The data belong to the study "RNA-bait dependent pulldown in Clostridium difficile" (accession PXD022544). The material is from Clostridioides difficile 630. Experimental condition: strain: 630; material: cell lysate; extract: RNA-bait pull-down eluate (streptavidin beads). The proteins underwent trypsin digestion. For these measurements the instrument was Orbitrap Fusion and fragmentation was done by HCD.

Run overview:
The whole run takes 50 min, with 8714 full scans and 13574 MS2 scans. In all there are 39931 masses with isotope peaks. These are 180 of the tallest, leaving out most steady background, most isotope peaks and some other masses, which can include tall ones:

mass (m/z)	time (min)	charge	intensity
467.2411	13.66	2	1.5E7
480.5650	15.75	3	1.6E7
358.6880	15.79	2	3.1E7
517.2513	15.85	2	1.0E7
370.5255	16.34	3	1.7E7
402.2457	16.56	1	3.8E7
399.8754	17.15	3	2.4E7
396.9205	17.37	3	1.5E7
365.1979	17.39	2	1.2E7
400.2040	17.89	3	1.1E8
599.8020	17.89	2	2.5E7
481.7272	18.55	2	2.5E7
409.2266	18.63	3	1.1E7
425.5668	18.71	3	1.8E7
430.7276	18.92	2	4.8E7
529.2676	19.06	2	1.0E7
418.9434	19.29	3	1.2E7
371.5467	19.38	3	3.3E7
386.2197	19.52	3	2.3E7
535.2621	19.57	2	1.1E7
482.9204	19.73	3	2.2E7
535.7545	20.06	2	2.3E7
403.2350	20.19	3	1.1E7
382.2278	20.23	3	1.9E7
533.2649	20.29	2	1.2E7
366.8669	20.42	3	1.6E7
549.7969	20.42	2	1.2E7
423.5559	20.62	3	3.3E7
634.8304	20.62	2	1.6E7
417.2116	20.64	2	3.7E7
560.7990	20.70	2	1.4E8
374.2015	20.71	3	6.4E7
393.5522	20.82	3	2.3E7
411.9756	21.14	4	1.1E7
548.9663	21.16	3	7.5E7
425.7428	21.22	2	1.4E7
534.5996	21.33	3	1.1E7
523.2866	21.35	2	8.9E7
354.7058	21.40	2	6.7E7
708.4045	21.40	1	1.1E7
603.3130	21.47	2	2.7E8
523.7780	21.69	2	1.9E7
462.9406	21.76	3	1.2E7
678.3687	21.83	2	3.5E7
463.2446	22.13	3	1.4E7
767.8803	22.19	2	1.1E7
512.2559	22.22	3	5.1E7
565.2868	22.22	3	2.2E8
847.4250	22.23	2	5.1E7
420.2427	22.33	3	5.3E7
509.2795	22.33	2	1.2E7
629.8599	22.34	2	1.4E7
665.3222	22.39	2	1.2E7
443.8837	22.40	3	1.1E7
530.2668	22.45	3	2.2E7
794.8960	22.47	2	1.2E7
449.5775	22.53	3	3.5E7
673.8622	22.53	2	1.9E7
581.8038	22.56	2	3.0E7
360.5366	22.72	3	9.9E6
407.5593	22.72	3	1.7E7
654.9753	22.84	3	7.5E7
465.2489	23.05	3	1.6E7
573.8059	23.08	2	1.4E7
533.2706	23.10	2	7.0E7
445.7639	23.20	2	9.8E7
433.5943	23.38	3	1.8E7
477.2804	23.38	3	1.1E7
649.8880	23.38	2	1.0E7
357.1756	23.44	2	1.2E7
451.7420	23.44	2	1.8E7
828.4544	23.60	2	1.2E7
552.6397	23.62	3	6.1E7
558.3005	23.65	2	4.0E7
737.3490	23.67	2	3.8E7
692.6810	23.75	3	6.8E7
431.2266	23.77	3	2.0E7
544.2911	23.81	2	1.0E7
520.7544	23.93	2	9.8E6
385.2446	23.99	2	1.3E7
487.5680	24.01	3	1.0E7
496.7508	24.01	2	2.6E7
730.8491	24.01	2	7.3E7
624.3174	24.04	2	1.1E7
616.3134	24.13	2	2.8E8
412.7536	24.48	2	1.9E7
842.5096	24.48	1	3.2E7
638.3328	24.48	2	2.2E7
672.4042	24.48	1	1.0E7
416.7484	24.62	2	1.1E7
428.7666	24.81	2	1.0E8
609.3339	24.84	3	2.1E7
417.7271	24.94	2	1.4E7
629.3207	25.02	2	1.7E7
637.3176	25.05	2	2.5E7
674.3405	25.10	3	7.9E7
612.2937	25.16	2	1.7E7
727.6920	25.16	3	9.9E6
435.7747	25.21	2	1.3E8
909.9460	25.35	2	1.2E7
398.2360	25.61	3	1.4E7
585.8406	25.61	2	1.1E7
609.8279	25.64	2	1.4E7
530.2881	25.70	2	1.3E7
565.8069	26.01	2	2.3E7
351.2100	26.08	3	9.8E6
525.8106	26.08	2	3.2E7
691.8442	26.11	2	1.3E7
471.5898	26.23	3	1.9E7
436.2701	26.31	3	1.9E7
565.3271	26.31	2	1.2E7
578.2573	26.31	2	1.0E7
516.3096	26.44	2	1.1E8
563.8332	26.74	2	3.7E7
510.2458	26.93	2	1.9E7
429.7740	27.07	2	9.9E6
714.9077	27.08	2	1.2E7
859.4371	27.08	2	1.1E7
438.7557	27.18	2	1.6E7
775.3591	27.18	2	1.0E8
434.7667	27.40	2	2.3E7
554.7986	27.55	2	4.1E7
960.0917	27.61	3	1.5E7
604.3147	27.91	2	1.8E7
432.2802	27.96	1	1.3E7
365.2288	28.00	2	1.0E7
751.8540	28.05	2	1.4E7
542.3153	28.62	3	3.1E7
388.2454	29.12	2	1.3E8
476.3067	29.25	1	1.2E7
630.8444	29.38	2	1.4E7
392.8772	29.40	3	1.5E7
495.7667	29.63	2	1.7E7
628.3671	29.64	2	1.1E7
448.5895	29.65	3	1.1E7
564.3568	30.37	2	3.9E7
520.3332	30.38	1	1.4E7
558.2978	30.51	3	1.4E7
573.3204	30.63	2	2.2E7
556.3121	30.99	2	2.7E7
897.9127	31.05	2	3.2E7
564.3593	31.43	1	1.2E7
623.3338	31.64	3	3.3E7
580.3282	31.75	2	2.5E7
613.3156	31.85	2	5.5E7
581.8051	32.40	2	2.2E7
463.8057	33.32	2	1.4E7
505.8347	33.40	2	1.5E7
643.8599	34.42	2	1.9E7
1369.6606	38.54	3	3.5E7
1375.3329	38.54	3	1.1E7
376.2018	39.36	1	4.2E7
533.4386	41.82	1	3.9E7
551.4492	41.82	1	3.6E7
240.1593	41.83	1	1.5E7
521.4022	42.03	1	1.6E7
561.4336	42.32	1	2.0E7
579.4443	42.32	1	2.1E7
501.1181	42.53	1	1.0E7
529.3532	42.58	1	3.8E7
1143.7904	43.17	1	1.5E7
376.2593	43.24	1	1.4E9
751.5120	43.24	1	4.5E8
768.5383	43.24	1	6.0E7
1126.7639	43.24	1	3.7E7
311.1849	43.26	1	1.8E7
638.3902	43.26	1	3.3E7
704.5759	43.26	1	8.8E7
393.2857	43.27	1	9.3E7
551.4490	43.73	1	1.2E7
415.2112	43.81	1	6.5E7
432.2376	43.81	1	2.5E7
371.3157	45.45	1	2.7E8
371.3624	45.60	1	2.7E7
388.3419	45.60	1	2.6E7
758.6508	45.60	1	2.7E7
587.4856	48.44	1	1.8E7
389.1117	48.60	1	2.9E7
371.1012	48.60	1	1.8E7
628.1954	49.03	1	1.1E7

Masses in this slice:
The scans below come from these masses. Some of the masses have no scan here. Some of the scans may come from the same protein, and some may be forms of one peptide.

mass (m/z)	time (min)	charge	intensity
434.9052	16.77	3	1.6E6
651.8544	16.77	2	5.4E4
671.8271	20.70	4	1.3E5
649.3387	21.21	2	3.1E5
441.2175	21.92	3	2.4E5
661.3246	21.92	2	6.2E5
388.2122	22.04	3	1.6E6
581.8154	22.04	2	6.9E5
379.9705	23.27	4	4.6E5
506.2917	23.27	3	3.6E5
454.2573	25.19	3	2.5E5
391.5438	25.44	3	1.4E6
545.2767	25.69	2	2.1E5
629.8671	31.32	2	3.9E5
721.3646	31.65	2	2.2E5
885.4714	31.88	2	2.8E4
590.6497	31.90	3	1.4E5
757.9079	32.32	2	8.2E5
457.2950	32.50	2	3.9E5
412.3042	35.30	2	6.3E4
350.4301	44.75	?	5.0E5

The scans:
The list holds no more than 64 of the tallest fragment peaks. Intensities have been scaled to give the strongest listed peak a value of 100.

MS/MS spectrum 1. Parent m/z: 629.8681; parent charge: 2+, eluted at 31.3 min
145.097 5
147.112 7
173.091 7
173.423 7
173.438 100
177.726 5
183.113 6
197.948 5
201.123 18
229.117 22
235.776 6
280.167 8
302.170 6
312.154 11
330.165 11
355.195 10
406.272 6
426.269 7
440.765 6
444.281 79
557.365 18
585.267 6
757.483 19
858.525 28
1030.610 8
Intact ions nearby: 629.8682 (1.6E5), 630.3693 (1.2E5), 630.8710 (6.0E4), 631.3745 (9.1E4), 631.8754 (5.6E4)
Labelled peaks:
internal TA-CO	145.10
y1	147.11
internal TA	173.09
a2	201.12
b2	229.12
a3	302.17
b3-H2O	312.15
b3	330.17
y4-H2O	426.27
y4	444.28
y5	557.37
y7	757.48
y8	858.53
y10	1030.61
Peptide matches:
1. LDTATSLLPSIK, 99%
Protein: Copper transporter (CD630_12160, Q18B78)

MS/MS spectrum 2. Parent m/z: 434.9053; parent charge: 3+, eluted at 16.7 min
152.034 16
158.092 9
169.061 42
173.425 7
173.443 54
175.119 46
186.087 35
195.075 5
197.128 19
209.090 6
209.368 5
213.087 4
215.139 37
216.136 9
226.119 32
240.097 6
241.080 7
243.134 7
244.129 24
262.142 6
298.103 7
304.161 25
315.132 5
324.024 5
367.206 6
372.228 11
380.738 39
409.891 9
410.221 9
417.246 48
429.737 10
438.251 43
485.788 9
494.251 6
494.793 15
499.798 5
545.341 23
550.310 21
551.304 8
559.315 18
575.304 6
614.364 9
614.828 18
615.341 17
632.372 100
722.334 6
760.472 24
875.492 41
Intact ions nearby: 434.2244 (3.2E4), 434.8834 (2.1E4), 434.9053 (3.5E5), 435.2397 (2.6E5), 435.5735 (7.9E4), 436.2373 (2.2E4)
Labelled peaks:
a2	158.09
b2-NH3	169.06
y1	175.12
b2	186.09
internal EI-CO	215.14
internal KS	216.14
internal EI	243.13
internal DK	244.13
b3-NH3	298.10
y2	304.16
b3	315.13
y6-NH3²⁺	372.23
y6²⁺	380.74
y3	417.25
y7-NH3²⁺	429.74
y7²⁺	438.25
y8-H2O²⁺	485.79
y8²⁺	494.79
y4	545.34
y9-H2O²⁺	550.31
y9²⁺	559.32
y5-H2O	614.36
y10-NH3²⁺	614.83
y5-NH3	615.34
y5	632.37
y6	760.47
y7	875.49
Peptide matches:
1. GQEIDKSKIER, 99%
Protein: Transcription antiterminator, licT family (CD630_26680, Q183A3)

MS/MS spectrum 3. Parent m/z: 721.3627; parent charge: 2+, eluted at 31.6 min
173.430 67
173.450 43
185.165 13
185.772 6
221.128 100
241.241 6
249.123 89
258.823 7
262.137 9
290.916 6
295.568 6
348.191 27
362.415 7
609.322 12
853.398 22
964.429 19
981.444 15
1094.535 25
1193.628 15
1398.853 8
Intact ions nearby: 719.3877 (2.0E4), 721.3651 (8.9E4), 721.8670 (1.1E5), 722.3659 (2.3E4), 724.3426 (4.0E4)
Labelled peaks:
a2	221.13
b2	249.12
y2	262.14
b3	348.19
y5	609.32
y7	853.40
y8-NH3	964.43
y8	981.44
y9	1094.54
y10	1193.63
Peptide matches:
1. TFVIQDESFLDK, 99%
Protein: Transcription antiterminator, licT family (CD630_26680, Q183A3)

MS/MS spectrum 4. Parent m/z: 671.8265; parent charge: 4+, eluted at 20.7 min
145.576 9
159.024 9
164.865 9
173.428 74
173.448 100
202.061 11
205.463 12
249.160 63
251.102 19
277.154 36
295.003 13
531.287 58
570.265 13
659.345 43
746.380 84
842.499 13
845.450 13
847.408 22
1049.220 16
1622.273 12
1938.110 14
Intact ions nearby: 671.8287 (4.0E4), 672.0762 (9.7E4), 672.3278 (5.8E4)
Labelled peaks:
a2	249.16
b2	277.15
y5	531.29
y6	659.35
y7	746.38
y8	845.45
Peptide matches:
1. YIVEKDNKSDDLTGNM(ox)VSQGTTPR, 60%
Protein: Coenzyme F420:L-glutamate ligase-like domain-containing protein (CD630_19530, Q187R2), if the peptide is right

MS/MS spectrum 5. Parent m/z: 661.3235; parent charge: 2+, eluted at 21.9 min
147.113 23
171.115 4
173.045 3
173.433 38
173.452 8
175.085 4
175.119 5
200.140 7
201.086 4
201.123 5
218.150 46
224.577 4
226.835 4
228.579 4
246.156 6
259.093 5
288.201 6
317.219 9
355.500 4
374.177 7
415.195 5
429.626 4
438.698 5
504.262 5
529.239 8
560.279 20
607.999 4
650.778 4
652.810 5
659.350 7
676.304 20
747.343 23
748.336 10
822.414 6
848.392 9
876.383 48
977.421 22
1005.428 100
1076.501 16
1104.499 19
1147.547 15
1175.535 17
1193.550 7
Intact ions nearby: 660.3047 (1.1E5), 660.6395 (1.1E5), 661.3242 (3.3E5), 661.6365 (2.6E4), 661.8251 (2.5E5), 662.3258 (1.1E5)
Labelled peaks:
y1	147.11
internal VA	171.12
y2-H2O	200.14
internal AE	201.09
y2-NH3	201.12
y2	218.15
internal EE	259.09
y3	317.22
b6²⁺	374.18
b3	415.20
b7²⁺	438.70
b4	529.24
precursor-NH3²⁺	652.81
b5	676.30
b6	747.34
a7	848.39
b7	876.38
b8	1005.43
a9	1076.50
b9	1104.50
a10	1147.55
b10	1175.54
Peptide matches:
1. REENFAEEVAK, 99%
Protein: Elongation factor Ts (tsf, Q185S9)

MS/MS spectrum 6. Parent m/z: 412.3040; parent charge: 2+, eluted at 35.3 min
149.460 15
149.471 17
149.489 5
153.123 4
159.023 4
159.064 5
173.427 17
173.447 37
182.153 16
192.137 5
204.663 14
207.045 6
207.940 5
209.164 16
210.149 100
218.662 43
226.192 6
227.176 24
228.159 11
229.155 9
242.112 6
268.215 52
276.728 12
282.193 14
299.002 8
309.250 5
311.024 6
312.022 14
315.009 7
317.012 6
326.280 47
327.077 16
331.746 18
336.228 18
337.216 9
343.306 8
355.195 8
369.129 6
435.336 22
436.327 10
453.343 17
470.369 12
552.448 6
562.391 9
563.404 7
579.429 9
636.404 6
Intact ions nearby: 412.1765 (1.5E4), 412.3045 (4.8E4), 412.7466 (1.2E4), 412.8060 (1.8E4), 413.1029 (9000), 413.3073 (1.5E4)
Labelled peaks: none made
Peptide matches: no peptide assigned

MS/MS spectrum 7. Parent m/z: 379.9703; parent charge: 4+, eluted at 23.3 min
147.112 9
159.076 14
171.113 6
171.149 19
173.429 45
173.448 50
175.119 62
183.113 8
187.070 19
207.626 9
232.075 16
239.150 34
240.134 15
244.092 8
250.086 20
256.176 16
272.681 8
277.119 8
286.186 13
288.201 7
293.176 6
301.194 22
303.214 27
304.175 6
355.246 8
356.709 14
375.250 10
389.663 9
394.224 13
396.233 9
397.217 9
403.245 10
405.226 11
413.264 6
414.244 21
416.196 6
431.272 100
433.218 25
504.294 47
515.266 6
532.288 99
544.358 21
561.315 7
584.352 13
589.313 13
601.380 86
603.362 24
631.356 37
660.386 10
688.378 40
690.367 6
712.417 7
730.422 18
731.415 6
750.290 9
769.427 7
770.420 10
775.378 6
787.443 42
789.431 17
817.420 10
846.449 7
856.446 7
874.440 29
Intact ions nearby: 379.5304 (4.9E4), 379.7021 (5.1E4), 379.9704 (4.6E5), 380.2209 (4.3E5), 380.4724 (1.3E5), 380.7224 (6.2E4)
Labelled peaks:
internal GE-CO	159.08
internal GI	171.11
a2	171.15
y1	175.12
internal GE	187.07
y3-NH3²⁺	207.63
internal GEG	244.09
internal VR	256.18
y4²⁺	272.68
internal FE	277.12
y2-NH3	286.19
y5²⁺	301.19
y2	303.21
internal RF	304.18
b3	355.25
b6-H2O²⁺	356.71
b7²⁺	394.22
internal VRF	403.25
y3-H2O	413.26
y3-NH3	414.24
y3	431.27
internal RFE	433.22
internal VRFE	532.29
y4	544.36
y5-NH3	584.35
y5	601.38
a5	603.36
b5	631.36
b6-H2O	712.42
b6	730.42
b7-H2O	769.43
b7-NH3	770.42
b7	787.44
Peptide matches:
1. VVRFEVGEGIQKR, 99%
Protein: Elongation factor Ts (tsf, Q185S9)

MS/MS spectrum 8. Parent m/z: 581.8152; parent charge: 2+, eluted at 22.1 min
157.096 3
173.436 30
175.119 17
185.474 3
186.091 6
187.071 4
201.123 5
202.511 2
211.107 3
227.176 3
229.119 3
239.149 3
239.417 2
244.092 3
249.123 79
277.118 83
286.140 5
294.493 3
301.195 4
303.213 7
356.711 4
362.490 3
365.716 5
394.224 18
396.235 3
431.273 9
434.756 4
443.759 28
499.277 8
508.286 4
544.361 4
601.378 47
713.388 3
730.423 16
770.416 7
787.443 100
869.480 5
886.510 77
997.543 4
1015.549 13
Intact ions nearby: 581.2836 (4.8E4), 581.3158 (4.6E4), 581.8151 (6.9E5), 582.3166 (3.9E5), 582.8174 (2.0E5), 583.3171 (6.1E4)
Against scan 7, this peptide measures about 354.24 Da lighter. Shared peaks include scan 7's y1, y2, y3, y4, y5 and y5²⁺. Shifted by that mass: scan 7's b5 to 277.12 (b2 here).
Labelled peaks:
internal VG	157.10
y1	175.12
internal GE	187.07
internal EV-CO	201.12
internal EV-H2O	211.11
internal EV	229.12
internal GEG	244.09
a2	249.12
b2	277.12
internal EVG	286.14
y5²⁺	301.20
y2	303.21
y6-H2O²⁺	356.71
y6²⁺	365.72
y7²⁺	394.22
y3	431.27
y8-H2O²⁺	434.76
y8²⁺	443.76
y9-H2O²⁺	499.28
y9²⁺	508.29
y4	544.36
y5	601.38
y6-NH3	713.39
y6	730.42
y7-NH3	770.42
y7	787.44
y8-NH3	869.48
y8	886.51
y9-H2O	997.54
y9	1015.55
Peptide matches:
1. FEVGEGIQKR, 99%
Protein: Elongation factor Ts (tsf, Q185S9)

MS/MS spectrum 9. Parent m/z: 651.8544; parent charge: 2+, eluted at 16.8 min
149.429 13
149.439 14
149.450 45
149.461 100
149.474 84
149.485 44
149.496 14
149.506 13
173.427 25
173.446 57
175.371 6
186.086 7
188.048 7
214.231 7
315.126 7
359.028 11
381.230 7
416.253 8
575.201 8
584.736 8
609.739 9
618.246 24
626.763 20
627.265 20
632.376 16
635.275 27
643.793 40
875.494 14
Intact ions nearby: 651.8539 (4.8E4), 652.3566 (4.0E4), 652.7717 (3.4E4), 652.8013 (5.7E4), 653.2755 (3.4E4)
Same neutral mass as scan 2, at another charge and at about the same time. Recurring here: that scan's b2, b3, y5 and y7.
Labelled peaks:
b2	186.09
b3	315.13
y5	632.38
y7	875.49
Peptide matches:
1. GQEIDKSKIER, 90%
Protein: Transcription antiterminator, licT family (CD630_26680, Q183A3)

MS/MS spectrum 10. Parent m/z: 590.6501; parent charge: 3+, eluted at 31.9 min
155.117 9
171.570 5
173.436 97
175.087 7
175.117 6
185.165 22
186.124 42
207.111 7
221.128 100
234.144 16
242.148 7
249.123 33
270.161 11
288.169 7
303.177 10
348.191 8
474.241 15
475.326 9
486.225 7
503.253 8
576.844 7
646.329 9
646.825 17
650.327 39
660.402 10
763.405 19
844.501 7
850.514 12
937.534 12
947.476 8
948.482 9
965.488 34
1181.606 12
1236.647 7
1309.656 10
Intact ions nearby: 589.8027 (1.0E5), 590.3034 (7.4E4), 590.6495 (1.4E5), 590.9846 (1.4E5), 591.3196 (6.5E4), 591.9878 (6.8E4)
Relative to scan 3, this peptide measures about 328.22 Da heavier. The peaks in common include scan 3's b2 and b3. Shifted by that mass: scan 3's y5 to 937.53 (y8 here), y7 to 1181.61 (y10 here), y8 to 1309.66 (y11 here).
Labelled peaks:
a2	221.13
y2	234.14
b2	249.12
b3	348.19
y4	475.33
y11-H2O²⁺	646.33
y11-NH3²⁺	646.83
y7	850.51
y8	937.53
y10	1181.61
y11	1309.66
Peptide matches:
1. TFVIQDESFLDKISK, 99%
Protein: Transcription antiterminator, licT family (CD630_26680, Q183A3)

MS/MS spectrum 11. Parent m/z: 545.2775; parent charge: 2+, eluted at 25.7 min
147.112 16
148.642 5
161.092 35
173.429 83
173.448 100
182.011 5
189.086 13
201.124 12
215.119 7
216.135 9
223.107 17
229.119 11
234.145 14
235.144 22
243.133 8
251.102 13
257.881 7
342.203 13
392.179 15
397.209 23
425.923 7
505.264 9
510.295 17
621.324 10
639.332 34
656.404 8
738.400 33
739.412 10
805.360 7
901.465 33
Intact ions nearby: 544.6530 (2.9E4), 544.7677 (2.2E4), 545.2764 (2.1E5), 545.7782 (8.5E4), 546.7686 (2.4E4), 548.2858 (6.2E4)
Labelled peaks:
y1	147.11
a2	161.09
b2	189.09
y2-H2O	216.14
y2	234.15
internal VEL	342.20
internal YVE	392.18
y3	397.21
internal YVEL	505.26
y4	510.30
y5-H2O	621.32
y5	639.33
y6	738.40
y7	901.47
Peptide matches:
1. TSYVELYSK, 99%
Protein: Copper transporter (CD630_12160, Q18B78)

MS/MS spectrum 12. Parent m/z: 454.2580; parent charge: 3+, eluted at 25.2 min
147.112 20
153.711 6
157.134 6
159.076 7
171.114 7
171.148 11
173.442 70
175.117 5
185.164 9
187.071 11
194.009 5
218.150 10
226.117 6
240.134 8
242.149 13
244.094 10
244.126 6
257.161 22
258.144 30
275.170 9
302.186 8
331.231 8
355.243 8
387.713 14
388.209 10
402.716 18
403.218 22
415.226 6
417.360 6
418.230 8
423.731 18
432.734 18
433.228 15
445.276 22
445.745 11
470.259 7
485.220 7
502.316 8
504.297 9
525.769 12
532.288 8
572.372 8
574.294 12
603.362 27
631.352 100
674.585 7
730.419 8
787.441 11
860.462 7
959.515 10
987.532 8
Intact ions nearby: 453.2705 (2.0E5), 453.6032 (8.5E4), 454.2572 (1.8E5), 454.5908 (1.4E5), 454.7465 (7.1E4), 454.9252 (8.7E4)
Against scan 7, the neutral mass is about 156.10 Da lighter. Recurring here: that scan's b3, b5, b6 and b7. Moved by the same mass: scan 7's y2 to 147.11 (y1 here), y3 to 275.17 (y2 here), y5 to 445.28 (y4 here).
Labelled peaks:
y1	147.11
a2	171.15
internal GEG	244.09
y2-H2O	257.16
y2-NH3	258.14
y2	275.17
b3	355.24
y10³⁺	388.21
y4	445.28
b4	502.32
internal VRFE	532.29
a5	603.36
b5	631.35
b6	730.42
b7	787.44
Peptide matches:
1. VVRFEVGEGIQK, 99%
Protein: Elongation factor Ts (tsf, Q185S9)

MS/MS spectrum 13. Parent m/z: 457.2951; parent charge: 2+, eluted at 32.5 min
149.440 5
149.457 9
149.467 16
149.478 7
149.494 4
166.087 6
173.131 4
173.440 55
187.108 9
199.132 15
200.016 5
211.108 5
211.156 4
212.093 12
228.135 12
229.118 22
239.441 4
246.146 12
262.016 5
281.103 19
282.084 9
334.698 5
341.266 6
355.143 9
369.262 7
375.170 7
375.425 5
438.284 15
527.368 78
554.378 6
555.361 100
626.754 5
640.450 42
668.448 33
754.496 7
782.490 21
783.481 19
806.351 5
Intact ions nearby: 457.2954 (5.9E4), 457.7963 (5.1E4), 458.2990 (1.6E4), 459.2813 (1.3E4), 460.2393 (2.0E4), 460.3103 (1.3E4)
Labelled peaks:
y2-H2O	228.14
y2-NH3	229.12
y2	246.15
a3	341.27
b3	369.26
b4-H2O	438.28
a5	527.37
b5	555.36
a6	640.45
b6	668.45
a7	754.50
b7	782.49
Peptide matches:
1. RVISVLNL, 95%
Protein: Transcription antiterminator, licT family (CD630_26680, Q183A3)

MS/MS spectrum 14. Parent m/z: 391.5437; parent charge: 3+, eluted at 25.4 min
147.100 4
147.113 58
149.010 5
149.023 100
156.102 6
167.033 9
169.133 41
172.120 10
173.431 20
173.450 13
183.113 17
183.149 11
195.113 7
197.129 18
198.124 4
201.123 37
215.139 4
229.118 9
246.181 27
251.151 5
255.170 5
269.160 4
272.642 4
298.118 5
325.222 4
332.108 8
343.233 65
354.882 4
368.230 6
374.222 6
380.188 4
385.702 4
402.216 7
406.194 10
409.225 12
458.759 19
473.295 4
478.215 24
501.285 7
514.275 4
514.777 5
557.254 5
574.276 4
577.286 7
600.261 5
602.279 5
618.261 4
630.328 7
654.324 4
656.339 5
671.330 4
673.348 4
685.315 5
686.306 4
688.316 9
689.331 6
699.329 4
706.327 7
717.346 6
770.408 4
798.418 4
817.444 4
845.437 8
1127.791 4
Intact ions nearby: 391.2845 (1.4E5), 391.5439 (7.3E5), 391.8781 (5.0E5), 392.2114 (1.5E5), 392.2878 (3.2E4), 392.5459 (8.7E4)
Labelled peaks: none made
Peptide matches: none found

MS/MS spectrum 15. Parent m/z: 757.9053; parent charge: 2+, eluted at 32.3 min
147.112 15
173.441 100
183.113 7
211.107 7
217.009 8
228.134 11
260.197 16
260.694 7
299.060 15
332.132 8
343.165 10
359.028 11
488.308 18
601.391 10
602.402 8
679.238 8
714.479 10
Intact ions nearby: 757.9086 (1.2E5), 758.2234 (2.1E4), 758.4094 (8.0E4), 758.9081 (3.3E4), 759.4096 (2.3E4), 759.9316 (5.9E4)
Labelled peaks:
y1	147.11
b2-NH3	211.11
b2	228.13
y2	260.20
b3	343.17
y4	488.31
y5	601.39
y6	714.48
Peptide matches:
1. INDTNNEIIDIIK, 99%
Protein: Transcription antiterminator, licT family (CD630_26680, Q183A3)

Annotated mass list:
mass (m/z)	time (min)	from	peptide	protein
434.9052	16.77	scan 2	GQEIDKSKIER	Transcription antiterminator, licT family (Q183A3)
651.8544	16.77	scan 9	GQEIDKSKIER	Transcription antiterminator, licT family (Q183A3)
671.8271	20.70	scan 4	YIVEKDNKSDDLTGNM(ox)VSQGTTPR (uncertain)	Coenzyme F420:L-glutamate ligase-like domain-containing protein (Q187R2), if the peptide is right
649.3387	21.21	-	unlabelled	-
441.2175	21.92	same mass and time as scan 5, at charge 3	REENFAEEVAK	tsf
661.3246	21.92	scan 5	REENFAEEVAK	tsf
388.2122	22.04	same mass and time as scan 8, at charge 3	FEVGEGIQKR	tsf
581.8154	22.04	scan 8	FEVGEGIQKR	tsf
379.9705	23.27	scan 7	VVRFEVGEGIQKR	tsf
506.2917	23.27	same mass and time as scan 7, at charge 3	VVRFEVGEGIQKR	tsf
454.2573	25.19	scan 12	VVRFEVGEGIQK	tsf
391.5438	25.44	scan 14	unlabelled	-
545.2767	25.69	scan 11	TSYVELYSK	Copper transporter (Q18B78)
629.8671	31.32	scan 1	LDTATSLLPSIK	Copper transporter (Q18B78)
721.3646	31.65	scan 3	TFVIQDESFLDK	Transcription antiterminator, licT family (Q183A3)
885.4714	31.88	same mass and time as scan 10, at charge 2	TFVIQDESFLDKISK	Transcription antiterminator, licT family (Q183A3)
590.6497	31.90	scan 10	TFVIQDESFLDKISK	Transcription antiterminator, licT family (Q183A3)
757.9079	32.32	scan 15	INDTNNEIIDIIK	Transcription antiterminator, licT family (Q183A3)
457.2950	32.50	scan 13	RVISVLNL	Transcription antiterminator, licT family (Q183A3)
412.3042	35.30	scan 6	unlabelled	-
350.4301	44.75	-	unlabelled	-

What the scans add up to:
- Scans 1 and 11: 2 peptides of Copper transporter (CD630_12160, Q18B78). These scans cover residues 238-246 and 280-291 of its 291 residues.
- Scans 2, 3, 9, 10, 13 and 15: 5 peptides of Transcription antiterminator, licT family (CD630_26680, Q183A3). These scans cover residues 37-62, 222-234 and 273-280 of its 280 residues.
- Scans 5, 7, 8 and 12: 4 peptides of Elongation factor Ts (tsf, Q185S9). These scans cover residues 278-300 of its 303 residues.